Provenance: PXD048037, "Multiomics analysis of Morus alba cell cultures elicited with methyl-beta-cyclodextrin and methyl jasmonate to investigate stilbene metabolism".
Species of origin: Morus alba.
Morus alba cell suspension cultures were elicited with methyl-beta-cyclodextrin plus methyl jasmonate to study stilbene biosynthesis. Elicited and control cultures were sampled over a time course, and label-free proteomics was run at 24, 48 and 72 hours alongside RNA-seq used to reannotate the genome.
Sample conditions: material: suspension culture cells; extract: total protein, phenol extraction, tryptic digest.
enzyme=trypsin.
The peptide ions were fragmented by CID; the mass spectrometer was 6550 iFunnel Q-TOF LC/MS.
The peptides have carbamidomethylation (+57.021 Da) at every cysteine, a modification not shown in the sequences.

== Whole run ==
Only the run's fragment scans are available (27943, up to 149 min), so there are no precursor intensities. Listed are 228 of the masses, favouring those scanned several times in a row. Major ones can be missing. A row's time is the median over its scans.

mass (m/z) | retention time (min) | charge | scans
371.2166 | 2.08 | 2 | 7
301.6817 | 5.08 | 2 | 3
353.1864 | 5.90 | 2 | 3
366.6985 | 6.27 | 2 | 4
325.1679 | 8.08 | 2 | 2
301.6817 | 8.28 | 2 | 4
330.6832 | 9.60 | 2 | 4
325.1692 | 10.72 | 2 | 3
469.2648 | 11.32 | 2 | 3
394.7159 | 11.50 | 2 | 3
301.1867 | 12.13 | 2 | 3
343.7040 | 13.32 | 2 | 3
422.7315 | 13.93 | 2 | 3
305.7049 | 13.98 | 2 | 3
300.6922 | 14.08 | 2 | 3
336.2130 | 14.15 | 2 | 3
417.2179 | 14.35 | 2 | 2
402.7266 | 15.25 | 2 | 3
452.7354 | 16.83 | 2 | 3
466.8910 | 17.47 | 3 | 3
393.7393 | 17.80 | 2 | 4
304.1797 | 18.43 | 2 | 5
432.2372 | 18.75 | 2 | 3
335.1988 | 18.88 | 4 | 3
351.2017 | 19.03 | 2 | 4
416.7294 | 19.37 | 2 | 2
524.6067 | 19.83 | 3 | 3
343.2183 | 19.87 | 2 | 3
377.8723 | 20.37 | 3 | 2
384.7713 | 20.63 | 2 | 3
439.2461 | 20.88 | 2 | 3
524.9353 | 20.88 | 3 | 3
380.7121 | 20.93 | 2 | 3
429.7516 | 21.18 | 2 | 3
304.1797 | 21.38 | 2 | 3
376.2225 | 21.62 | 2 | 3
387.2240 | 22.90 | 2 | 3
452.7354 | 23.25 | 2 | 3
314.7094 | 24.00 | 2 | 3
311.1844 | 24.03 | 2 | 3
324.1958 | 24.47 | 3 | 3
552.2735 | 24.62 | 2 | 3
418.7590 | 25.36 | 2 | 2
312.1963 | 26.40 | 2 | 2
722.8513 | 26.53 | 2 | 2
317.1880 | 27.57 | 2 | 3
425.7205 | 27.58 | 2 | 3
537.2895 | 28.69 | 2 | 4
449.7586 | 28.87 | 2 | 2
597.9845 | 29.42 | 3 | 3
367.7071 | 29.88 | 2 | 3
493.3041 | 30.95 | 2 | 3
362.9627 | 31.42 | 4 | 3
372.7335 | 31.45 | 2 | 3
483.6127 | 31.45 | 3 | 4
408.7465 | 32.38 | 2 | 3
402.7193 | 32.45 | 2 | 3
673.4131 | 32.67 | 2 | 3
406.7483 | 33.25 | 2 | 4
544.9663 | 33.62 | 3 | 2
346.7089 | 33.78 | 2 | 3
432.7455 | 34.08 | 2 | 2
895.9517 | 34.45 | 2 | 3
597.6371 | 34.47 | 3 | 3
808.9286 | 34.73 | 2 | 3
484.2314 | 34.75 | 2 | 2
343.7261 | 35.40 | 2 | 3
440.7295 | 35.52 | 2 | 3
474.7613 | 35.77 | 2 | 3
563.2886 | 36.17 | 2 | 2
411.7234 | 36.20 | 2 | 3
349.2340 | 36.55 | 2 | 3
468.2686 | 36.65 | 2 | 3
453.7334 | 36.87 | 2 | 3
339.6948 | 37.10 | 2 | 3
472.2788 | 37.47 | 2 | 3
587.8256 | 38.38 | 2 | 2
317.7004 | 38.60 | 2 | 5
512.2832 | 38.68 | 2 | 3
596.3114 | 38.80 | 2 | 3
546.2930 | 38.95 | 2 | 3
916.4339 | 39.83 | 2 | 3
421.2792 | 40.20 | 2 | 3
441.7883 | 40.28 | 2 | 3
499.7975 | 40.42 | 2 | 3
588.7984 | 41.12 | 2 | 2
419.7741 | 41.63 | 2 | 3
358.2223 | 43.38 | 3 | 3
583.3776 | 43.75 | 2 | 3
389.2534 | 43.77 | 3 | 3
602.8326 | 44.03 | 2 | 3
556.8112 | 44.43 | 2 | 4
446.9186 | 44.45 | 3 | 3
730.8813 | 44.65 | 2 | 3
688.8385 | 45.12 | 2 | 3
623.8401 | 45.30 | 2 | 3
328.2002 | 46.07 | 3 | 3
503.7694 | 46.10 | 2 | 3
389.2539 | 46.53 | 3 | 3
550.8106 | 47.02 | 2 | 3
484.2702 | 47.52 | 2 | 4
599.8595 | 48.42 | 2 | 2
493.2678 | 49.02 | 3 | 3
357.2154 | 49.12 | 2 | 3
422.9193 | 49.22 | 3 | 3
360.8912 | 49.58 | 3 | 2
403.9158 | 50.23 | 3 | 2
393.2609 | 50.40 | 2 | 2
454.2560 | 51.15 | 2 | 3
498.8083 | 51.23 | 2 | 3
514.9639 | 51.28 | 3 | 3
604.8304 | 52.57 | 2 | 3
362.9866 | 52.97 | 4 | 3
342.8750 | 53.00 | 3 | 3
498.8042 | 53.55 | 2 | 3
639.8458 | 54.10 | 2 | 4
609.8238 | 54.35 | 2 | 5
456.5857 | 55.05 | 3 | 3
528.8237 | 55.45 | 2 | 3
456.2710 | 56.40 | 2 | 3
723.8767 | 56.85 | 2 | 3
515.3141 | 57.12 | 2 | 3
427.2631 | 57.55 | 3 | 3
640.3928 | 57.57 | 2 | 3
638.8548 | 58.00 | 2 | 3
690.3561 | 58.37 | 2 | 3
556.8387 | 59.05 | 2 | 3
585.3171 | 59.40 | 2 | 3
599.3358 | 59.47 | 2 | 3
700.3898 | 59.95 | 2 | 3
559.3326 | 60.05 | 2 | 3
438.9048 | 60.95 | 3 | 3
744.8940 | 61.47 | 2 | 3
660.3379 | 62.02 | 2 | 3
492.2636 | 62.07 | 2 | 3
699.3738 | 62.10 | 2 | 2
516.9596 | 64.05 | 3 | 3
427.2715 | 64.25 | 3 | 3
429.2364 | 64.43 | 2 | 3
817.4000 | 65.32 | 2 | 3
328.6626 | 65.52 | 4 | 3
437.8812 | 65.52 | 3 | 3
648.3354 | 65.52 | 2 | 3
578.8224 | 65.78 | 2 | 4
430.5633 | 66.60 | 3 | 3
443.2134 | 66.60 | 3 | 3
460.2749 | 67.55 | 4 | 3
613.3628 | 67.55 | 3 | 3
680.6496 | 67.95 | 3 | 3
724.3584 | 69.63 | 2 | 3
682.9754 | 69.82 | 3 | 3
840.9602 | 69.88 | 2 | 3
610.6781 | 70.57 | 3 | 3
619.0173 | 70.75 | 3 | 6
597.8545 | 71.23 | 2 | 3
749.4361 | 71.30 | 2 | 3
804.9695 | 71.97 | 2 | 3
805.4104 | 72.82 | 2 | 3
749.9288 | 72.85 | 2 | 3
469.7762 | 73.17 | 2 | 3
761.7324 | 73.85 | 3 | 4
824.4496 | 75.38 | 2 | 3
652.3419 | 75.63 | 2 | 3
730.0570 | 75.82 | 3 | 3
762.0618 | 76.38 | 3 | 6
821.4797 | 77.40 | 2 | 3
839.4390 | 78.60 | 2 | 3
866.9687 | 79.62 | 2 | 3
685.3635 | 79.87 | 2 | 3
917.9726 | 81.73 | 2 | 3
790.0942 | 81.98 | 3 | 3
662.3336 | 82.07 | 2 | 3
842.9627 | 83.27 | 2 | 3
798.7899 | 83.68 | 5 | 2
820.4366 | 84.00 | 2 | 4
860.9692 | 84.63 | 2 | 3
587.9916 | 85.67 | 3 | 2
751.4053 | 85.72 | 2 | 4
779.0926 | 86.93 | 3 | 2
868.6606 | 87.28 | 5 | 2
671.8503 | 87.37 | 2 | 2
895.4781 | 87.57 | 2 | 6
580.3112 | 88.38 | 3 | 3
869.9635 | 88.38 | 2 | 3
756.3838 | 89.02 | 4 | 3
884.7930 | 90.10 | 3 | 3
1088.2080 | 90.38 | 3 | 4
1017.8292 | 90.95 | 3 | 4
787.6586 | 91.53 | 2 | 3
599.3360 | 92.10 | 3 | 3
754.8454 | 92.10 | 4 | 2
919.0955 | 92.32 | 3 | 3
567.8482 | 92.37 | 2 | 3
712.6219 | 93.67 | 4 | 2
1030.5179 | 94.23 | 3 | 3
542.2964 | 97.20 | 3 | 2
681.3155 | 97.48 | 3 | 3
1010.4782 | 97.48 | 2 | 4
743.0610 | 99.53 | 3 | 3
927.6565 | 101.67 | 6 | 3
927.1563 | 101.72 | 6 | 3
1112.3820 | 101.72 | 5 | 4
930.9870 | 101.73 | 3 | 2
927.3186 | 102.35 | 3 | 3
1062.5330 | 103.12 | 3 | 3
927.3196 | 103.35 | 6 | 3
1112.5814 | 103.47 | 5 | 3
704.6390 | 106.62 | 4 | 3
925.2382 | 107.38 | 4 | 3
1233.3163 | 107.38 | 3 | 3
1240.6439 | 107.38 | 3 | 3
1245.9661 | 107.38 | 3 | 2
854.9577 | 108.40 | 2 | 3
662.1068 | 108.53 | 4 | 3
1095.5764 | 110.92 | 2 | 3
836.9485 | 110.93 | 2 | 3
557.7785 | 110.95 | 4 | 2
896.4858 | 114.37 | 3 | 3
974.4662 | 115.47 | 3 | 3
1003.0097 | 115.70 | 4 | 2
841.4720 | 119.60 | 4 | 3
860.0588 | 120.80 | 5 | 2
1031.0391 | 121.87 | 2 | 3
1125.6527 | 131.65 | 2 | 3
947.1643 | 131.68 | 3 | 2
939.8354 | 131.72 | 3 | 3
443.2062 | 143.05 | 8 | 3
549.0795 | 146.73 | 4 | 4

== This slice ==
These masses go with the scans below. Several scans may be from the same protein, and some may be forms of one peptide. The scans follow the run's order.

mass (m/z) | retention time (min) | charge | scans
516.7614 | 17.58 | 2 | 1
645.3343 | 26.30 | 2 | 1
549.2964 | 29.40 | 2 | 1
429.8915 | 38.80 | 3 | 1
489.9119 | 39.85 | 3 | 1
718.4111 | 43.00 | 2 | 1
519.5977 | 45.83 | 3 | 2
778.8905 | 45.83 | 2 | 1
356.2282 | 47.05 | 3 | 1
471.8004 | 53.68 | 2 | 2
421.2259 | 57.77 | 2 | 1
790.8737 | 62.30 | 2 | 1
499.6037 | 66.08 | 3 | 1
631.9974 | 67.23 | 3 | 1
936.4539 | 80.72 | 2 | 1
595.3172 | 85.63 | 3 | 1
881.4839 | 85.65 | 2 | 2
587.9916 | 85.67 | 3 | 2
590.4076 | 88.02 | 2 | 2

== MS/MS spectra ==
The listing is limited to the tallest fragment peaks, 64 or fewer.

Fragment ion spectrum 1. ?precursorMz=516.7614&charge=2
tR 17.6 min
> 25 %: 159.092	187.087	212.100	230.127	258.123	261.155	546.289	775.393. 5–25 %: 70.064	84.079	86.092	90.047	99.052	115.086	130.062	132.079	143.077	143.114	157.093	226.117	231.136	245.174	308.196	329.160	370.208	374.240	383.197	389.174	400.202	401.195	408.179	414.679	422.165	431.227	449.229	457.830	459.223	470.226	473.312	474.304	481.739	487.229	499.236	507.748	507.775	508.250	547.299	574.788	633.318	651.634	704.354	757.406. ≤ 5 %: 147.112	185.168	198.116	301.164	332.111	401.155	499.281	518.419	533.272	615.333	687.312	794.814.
Call: AWAASPSTNK, 0.99
Peaks accounted for:
y1 +K: 147.112
y2 +N: 261.155
y4 +ST: 449.229
y5 +P: 546.289
y6 +S: 633.318
y7 +A: 704.354
y8 +A: 775.393
b2 +AW: 258.123
b3 +A: 329.160
b5 +AS: 487.229
y4-H2O: 431.227
a2: 230.127
a3: 301.164
parent-H2O++: 507.748
parent-NH3++: 508.250
immonium P: 70.064
immonium K-NH3: 84.079
immonium W: 159.092

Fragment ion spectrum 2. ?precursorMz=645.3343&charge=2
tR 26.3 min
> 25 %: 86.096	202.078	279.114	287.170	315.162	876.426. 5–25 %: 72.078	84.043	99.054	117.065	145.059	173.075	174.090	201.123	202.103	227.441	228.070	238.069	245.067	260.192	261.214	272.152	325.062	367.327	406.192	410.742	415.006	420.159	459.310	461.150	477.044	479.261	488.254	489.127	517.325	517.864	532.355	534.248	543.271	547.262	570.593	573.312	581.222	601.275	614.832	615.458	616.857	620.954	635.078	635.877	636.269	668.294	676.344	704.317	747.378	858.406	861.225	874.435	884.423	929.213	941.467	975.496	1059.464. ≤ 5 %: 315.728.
Call: SGGLVEDDEKLK, 0.99
Peaks accounted for:
y2 +LK: 260.192
y4 +EK: 517.325
y6 +DD: 747.378
y7 +E: 876.426
y8 +V: 975.496
y8++: 488.254
y10++ +GL: 573.312
b2 +SG: 145.059
b3 +G: 202.078
b4 +L: 315.162
b6 +VE: 543.271
y7-H2O: 858.406
a2: 117.065
a3: 174.090
a4: 287.170
immonium V: 72.078
immonium E-H2O: 84.043
immonium L/I: 86.096

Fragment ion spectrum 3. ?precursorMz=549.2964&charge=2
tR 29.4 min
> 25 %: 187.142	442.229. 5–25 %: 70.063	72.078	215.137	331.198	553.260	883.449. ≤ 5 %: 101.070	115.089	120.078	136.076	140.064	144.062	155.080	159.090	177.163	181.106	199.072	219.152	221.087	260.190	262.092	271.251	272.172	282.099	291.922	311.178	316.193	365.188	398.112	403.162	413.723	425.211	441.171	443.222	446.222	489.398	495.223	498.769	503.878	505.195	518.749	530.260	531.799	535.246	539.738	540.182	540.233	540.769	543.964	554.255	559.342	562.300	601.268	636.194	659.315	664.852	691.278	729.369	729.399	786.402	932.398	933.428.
Call: TLPGPVSDPSK, 0.99
Peaks accounted for:
y3 +PSK: 331.198
y4 +D: 446.222
y7 +PVS: 729.369
y7++: 365.188
y8 +G: 786.402
y9 +P: 883.449
y9++: 442.229
y10++ +L: 498.769
b2 +TL: 215.137
a2: 187.142
int PG: 155.080
int PGPVSD: 553.260
immonium P: 70.063
immonium V: 72.078

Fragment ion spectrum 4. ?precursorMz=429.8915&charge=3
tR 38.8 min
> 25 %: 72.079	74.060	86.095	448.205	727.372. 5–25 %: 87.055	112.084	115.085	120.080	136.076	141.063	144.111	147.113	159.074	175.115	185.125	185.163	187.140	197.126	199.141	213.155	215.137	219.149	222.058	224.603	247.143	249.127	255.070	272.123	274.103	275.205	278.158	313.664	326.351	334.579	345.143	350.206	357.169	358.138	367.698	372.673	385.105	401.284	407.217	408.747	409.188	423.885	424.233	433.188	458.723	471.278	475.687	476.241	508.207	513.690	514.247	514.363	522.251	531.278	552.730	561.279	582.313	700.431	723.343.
Call: LAHLYEIGEDK, 0.80; alternatively other, 0.20
Peaks accounted for:
y1 +K: 147.113
y1++: 74.060
y4 +GED: 448.205
y4++: 224.603
y5 +I: 561.279
b2 +LA: 185.125
b6: 727.372
parent-H2O+++: 423.885
immonium L/I: 86.095
immonium Y: 136.076

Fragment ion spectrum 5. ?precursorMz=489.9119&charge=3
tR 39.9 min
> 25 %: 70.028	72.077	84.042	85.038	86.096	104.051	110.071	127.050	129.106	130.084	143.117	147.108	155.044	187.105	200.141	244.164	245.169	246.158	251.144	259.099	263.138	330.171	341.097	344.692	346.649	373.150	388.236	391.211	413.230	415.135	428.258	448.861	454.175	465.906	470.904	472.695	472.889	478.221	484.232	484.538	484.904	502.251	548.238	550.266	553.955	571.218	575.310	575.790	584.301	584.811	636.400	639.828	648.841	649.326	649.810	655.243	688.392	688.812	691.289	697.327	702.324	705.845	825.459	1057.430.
Call: GNENDLHIESLAR, 0.99
Peaks accounted for:
y2 +AR: 246.158
y5 +ESL: 575.310
y6 +I: 688.392
y7 +H: 825.459
y7++: 413.230
y10++ +NDL: 584.301
y11++ +E: 648.841
y12++ +N: 705.845
y12+++: 470.904
y4-H2O: 428.258
y10-NH3++: 575.790
y11-H2O++: 639.828
y12-NH3++: 697.327
b2-NH3: 155.044
parent-NH3+++: 484.232
immonium L/I: 86.096
immonium H: 110.071

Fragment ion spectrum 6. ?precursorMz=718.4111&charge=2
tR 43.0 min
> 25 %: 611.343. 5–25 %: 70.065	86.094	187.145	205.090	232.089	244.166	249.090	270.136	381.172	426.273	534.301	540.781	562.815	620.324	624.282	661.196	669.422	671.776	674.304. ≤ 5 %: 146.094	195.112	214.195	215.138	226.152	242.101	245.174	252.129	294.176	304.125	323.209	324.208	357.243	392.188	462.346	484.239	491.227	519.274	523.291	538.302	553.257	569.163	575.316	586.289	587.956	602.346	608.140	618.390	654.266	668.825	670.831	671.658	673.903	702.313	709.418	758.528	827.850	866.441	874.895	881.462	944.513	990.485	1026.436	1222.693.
Relative to scan 3, the neutral mass is about 338.23 Da heavier. Recurring here: scan 3's b2. Shifted by that mass, divided by the ion's charge: that scan's y3 to 669.422 (y6 here), y7++ to 534.301 (y10++ here), y9++ to 611.343 (y12++ here).
Call: TLPGPVSDPSKLPK, 0.90
Peaks accounted for:
y2 +PK: 244.166
y3 +L: 357.243
y6 +PSK: 669.422
y10++: 534.301
y11++ +G: 562.815
y12++ +P: 611.343
b2 +TL: 215.138
y2-H2O: 226.152
y12-H2O++: 602.346
b3-H2O: 294.176
a2: 187.145
parent-H2O++: 709.418
int PGPVSD: 553.257
immonium P: 70.065
immonium L/I: 86.094

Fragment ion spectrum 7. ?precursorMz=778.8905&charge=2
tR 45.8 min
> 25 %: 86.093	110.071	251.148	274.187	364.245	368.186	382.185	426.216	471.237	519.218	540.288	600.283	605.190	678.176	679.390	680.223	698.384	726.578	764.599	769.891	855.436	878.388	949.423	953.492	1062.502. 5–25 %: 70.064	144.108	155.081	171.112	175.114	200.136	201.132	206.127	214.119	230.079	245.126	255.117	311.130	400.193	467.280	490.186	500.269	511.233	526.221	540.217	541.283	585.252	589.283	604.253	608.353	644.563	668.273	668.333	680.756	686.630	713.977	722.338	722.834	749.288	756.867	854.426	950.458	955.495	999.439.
Call: IMLHLASSDDAEVR, 0.99
Peaks accounted for:
y2 +VR: 274.187
y5 +DAE: 589.283
y8 +SSD: 878.388
y9 +A: 949.423
y10 +L: 1062.502
y11++ +H: 600.283
y13++ +ML: 722.338
b2 +IM: 245.126
b5 +LHL: 608.353
b6 +A: 679.390
b9-H2O: 950.458
parent-H2O++: 769.891
immonium L/I: 86.093
immonium H: 110.071
y13++ 13C: 722.834

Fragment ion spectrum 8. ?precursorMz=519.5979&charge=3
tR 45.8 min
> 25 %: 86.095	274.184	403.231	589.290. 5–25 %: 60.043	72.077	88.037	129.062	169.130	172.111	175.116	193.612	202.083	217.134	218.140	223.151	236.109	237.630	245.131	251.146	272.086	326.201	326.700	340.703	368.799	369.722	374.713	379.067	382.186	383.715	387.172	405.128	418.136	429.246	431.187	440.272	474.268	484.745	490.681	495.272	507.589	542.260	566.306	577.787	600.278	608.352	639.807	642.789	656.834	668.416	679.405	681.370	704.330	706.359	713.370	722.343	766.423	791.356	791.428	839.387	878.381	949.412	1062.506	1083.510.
Same neutral mass as scan 7, in a different charge state and at about the same time. Shared peaks include that scan's b6, y2, y5, y8, y9, y10, y11++ and y13++.
Call: IMLHLASSDDAEVR, 0.99
Peaks accounted for:
y1 +R: 175.116
y2 +V: 274.184
y3 +E: 403.231
y4 +A: 474.268
y5 +D: 589.290
y6 +D: 704.330
y7 +S: 791.356
y8 +S: 878.381
y9 +A: 949.412
y10 +L: 1062.506
y11++ +H: 600.278
y12++ +L: 656.834
y13++ +M: 722.343
b2 +IM: 245.131
b4 +LH: 495.272
b5 +L: 608.352
b6 +A: 679.405
b7 +S: 766.423
b7++: 383.715
b9++ +SD: 484.745
b10 +D: 1083.510
b10++: 542.260
b11++ +A: 577.787
y7-H2O++: 387.172
y8-NH3++: 431.187
b7-H2O++: 374.713
a2: 217.134
immonium S: 60.043
immonium L/I: 86.095

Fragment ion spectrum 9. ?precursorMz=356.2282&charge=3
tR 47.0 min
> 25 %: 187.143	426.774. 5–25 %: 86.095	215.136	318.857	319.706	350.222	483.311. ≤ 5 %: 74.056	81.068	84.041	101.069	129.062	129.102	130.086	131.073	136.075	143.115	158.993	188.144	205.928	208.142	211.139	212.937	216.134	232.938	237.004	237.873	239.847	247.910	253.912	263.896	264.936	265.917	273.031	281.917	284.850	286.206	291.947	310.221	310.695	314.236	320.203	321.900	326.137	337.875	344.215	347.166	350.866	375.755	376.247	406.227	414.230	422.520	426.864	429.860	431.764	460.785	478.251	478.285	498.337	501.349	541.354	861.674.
Call: TITLPPLRR, 0.95
Peaks accounted for:
y4: 541.354
y5++ +P: 319.706
y6++ +L: 376.247
y7++ +T: 426.774
y7+++: 284.850
y8++ +I: 483.311
b2 +TI: 215.136
a2: 187.143
parent-H2O+++: 350.222
immonium L/I: 86.095

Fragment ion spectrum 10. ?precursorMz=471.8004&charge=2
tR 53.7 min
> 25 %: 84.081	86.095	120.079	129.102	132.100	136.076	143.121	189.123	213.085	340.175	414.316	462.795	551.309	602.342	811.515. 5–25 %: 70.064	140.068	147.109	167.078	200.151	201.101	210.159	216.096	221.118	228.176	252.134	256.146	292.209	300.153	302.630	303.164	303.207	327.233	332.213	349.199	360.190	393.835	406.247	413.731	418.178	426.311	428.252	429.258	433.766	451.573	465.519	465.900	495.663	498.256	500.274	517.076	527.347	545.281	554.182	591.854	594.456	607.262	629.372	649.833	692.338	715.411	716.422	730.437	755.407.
Call: KVVVTLNGI, 0.90
Peaks accounted for:
y1 +I: 132.100
y2 +G: 189.123
y3 +N: 303.164
b3 +KVV: 327.233
b4 +V: 426.311
b5 +T: 527.347
b8 +LNG: 811.515
b8++: 406.247
y5-NH3: 500.274
b2-H2O: 210.159
parent-H2O++: 462.795
immonium K-NH3: 84.081
immonium L/I: 86.095

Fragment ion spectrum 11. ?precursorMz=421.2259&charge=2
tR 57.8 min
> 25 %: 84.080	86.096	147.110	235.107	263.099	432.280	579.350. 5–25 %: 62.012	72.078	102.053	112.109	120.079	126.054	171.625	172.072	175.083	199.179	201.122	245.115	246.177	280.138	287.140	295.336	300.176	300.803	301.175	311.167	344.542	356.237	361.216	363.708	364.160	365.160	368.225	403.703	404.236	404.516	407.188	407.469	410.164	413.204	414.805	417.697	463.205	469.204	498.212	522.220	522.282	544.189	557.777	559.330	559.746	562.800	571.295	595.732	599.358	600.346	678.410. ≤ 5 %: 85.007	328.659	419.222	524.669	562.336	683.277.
Call: DFFSVVK, 0.90
Peaks accounted for:
y1 +K: 147.110
y2 +V: 246.177
y4 +SV: 432.280
y5 +F: 579.350
y6++ +F: 363.708
b2 +DF: 263.099
b3 +F: 410.164
a2: 235.107
immonium V: 72.078
immonium K-NH3: 84.080
immonium F: 120.079

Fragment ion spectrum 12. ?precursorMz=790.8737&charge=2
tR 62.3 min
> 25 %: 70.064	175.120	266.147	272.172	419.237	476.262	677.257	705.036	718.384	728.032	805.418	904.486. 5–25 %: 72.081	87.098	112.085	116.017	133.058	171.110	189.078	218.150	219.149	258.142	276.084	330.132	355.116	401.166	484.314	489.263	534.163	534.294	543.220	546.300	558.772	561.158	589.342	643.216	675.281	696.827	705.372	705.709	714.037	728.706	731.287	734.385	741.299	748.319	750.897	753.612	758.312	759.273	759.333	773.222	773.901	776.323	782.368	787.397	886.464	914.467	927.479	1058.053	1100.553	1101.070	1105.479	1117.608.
Call: TSDCNVVSELGFPR, 0.99
Peaks accounted for:
y1 +R: 175.120
y2 +P: 272.172
y3 +F: 419.237
y4 +G: 476.262
y5 +L: 589.342
y6 +E: 718.384
y7 +S: 805.418
y8 +V: 904.486
y10 +NV: 1117.608
y12++ +DC: 696.827
b6: 677.257
b7 +V: 776.323
b10 +SEL: 1105.479
y7-H2O: 787.397
y8-H2O: 886.464
y10-NH3: 1100.553
b5-NH3: 561.158
b7-H2O: 758.312
parent-NH3++: 782.368
immonium P: 70.064
immonium V: 72.081

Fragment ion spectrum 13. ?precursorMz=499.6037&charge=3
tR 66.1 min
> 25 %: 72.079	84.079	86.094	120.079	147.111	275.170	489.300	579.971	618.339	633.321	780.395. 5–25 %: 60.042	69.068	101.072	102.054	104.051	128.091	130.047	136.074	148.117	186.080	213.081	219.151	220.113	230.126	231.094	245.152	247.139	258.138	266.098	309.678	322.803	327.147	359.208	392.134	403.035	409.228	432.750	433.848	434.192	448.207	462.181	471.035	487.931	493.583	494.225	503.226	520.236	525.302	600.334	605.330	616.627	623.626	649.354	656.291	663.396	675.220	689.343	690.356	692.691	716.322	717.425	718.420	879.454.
Call: KFEDIFVETLQK, 0.99
Peaks accounted for:
y1 +K: 147.111
y2 +Q: 275.170
y4 +TL: 489.300
y4++: 245.152
y5 +E: 618.339
y5++: 309.678
y6 +V: 717.425
y6++: 359.208
y7++ +F: 432.750
b4: 520.236
b5 +I: 633.321
b6 +F: 780.395
b7 +V: 879.454
y2-NH3: 258.138
y5-H2O: 600.334
int ET: 231.094
immonium V: 72.079
immonium L/I: 86.094
immonium E: 102.054
immonium F: 120.079

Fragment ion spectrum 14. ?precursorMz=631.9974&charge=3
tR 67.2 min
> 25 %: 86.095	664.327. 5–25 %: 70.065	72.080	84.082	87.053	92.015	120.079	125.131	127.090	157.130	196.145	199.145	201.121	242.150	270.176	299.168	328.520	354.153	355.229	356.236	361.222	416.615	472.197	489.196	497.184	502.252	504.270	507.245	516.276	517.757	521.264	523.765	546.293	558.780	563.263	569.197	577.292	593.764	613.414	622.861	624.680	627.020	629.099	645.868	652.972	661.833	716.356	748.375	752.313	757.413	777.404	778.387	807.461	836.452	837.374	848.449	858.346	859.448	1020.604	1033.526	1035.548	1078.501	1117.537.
Call: LANGYGALK(+43.01)DALSSESVR, 0.30; alternatively other, 0.70
Peaks accounted for:
y3 +SVR: 361.222
y5 +SE: 577.292
y6 +S: 664.327
y7 +L: 777.404
y8 +A: 848.449
b3 +LAN: 299.168
b10++: 523.765
y10-NH3: 1117.537
y10-H2O++: 558.780
int GAL: 242.150
immonium V: 72.080
immonium L/I: 86.095

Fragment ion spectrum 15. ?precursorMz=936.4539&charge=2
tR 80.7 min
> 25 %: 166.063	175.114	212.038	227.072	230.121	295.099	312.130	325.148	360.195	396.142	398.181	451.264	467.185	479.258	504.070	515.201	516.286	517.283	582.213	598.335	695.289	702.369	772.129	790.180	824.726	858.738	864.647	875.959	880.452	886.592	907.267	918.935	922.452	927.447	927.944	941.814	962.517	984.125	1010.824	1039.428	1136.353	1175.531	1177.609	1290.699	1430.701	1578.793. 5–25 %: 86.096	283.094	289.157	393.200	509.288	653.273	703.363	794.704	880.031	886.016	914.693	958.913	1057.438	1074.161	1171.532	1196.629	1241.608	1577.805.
Call: (+27.99)-HETADINTFLWGVANR, 0.85; alternatively other, 0.15
Peaks accounted for:
y2 +NR: 289.157
y3 +A: 360.195
y5 +GV: 516.286
y6 +W: 702.369
y8 +FL: 962.517
y10 +NT: 1177.609
y11 +I: 1290.699
y12++ +D: 703.363
y14 +TA: 1577.805
b1 +(+27.99)-H: 166.063
b2 +E: 295.099
b4 +TA: 467.185
b5 +D: 582.213
b6 +I: 695.289
b9 +NTF: 1057.438
b9-H2O: 1039.428
parent-H2O++: 927.447
parent-NH3++: 927.944
immonium L/I: 86.096

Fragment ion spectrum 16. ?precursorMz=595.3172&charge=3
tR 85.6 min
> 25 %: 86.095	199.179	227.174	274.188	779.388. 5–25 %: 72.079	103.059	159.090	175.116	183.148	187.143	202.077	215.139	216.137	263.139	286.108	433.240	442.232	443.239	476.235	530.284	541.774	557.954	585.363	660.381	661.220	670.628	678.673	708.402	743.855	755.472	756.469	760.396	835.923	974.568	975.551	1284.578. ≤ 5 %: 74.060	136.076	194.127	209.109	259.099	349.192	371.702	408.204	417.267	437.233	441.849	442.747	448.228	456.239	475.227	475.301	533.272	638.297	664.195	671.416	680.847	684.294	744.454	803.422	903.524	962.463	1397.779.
Call: unassigned

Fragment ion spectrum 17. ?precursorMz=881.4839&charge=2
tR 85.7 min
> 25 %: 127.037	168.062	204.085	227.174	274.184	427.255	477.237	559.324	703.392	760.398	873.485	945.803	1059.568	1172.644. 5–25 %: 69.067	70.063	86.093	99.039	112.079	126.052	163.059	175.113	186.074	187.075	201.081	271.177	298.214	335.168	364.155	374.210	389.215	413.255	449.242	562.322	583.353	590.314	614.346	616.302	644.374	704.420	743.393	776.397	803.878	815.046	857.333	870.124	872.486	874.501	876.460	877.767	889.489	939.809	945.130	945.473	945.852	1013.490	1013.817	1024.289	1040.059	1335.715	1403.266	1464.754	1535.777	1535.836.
Call: IIAEYIWIGGSGLDVR, 0.90; alternatively IIAEYIWIGGSGIDVR, 0.05
The I/L forms fit the peaks equally well.
Peaks accounted for, taking the likeliest candidate:
y2 +VR: 274.184
y3 +D: 389.215
y5 +GL: 559.324
y8 +GGS: 760.398
y9 +I: 873.485
y11 +IW: 1172.644
y12 +Y: 1335.715
y13 +E: 1464.754
y14 +A: 1535.777
b2 +II: 227.174
b3 +A: 298.214
b4 +E: 427.255
b5 +Y: 590.314
b6 +I: 703.392
b7 +W: 889.489
b9 +IG: 1059.568
a5: 562.322
parent-H2O++: 872.486
int IWI: 413.255
int IAEY: 477.237

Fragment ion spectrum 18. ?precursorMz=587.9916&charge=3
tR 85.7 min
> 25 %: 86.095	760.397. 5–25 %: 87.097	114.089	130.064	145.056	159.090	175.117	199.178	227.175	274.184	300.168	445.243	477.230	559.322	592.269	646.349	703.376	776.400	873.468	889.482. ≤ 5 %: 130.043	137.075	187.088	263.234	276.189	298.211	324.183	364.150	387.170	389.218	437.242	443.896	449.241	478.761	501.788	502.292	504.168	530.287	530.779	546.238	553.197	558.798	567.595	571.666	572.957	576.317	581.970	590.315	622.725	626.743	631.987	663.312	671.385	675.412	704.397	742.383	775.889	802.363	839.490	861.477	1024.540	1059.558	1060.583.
Same neutral mass as scan 17, in a different charge state and at about the same time. The peaks in common include that scan's b3, b5, b7, y2, y3, y5, y8 and y9.
Call: IIAEYIWIGGSGLDVR, 0.90; alternatively IIAEYIWIGGSGIDVR, 0.05
The I/L forms fit the peaks equally well.
Peaks accounted for, taking the likeliest candidate:
y1 +R: 175.117
y2 +V: 274.184
y3 +D: 389.218
y4 +L: 502.292
y5 +G: 559.322
y6 +S: 646.349
y7 +G: 703.376
y8 +G: 760.397
y9 +I: 873.468
y9++: 437.242
y10 +W: 1059.558
y10++: 530.287
b2 +II: 227.175
b3 +A: 298.211
b5 +EY: 590.315
b7 +IW: 889.482
y8-H2O: 742.383
a2: 199.178
int IW: 300.168
int AEY: 364.150
int IAEY: 477.230
int YIWI: 576.317
immonium L/I: 86.095
immonium W: 159.090
immonium L/I 13C: 87.097

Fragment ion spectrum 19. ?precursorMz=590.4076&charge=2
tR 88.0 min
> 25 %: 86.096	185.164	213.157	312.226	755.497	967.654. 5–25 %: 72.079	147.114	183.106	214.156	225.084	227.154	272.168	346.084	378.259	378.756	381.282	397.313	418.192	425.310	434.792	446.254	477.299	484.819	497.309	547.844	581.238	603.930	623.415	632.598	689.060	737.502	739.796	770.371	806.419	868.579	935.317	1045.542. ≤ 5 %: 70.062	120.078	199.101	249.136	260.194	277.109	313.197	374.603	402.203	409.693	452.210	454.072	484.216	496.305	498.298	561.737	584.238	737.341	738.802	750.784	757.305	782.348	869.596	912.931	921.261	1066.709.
Call: IVVLPTIALIK, 0.99
Peaks accounted for:
y1 +K: 147.114
y2 +I: 260.194
y7: 755.497
y7++: 378.259
y8 +L: 868.579
y8++: 434.792
y9 +V: 967.654
y10 +V: 1066.709
b2 +IV: 213.157
b3 +V: 312.226
b4 +L: 425.310
b6 +PT: 623.415
y7-H2O: 737.502
a2: 185.164
a4: 397.313
immonium P: 70.062
immonium V: 72.079
immonium L/I: 86.096

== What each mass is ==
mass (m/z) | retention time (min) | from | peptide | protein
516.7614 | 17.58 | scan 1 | AWAASPSTNK | Hsp70-binding protein 1 (W9RWP5)
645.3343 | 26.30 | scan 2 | SGGLVEDDEKLK | Hsp70-binding protein 1 (W9RWP5)
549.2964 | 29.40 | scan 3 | TLPGPVSDPSK | Glutamine synthetase (W9SA98)
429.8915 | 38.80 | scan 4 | LAHLYEIGEDK (uncertain) | Lysosomal alpha-mannosidase (W9R0K3), if the peptide is right
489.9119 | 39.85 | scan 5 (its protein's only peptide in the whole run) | GNENDLHIESLAR | Cysteine proteinase inhibitor (W9RU19) (rests on one peptide)
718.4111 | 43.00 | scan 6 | TLPGPVSDPSKLPK | Glutamine synthetase (W9SA98)
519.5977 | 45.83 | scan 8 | IMLHLASSDDAEVR | Hsp70-binding protein 1 (W9RWP5)
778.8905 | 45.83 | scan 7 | IMLHLASSDDAEVR | Hsp70-binding protein 1 (W9RWP5)
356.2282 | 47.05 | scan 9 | TITLPPLRR | Uncharacterized protein (W9R6X4)
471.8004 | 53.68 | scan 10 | KVVVTLNGI | Uncharacterized protein (W9R6X4)
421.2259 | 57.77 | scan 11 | DFFSVVK | Thioredoxin domain-containing protein 9-like protein (W9RH59)
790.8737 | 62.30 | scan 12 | TSDCNVVSELGFPR | Hsp70-binding protein 1 (W9RWP5)
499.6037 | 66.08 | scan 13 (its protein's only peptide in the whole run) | KFEDIFVETLQK | glycerophosphodiester phosphodiesterase (W9RZM5) (rests on one peptide)
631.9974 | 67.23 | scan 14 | LANGYGALK(+43.01)DALSSESVR (only a guess) | Hsp70-binding protein 1 (W9RWP5), if the peptide is right
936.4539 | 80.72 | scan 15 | (+27.99)-HETADINTFLWGVANR | Glutamine synthetase (W9SA98)
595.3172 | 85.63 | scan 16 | not assigned | -
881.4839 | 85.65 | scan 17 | IIAEYIWIGGSGLDVR | Glutamine synthetase (W9SA98)
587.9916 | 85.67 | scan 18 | IIAEYIWIGGSGLDVR | Glutamine synthetase (W9SA98)
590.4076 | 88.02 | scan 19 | IVVLPTIALIK | Thioredoxin domain-containing protein 9-like protein (W9RH59)

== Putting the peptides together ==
- Scans 1, 2, 7, 8 and 12: 4 peptides of Hsp70-binding protein 1 (L484_009458, W9RWP5, Morus notabilis). These scans cover residues 216-243, 262-273 and 344-353 of its 397 residues. Scan 14 may belong here too.
- Scans 3, 6, 15, 17 and 18: 4 peptides of Glutamine synthetase (L484_004957, W9SA98, Morus notabilis). These scans cover residues 19-34, 39-52 and 296-311 of its 356 residues.
- Scans 9 and 10: 2 peptides of Uncharacterized protein (L484_024774, W9R6X4, Morus notabilis). These scans cover residues 59-67 and 186-194 of its 194 residues.
- Scans 11 and 19: 2 peptides of Thioredoxin domain-containing protein 9-like protein (L484_011499, W9RH59, Morus notabilis). These scans cover residues 77-83 and 135-145 of its 213 residues.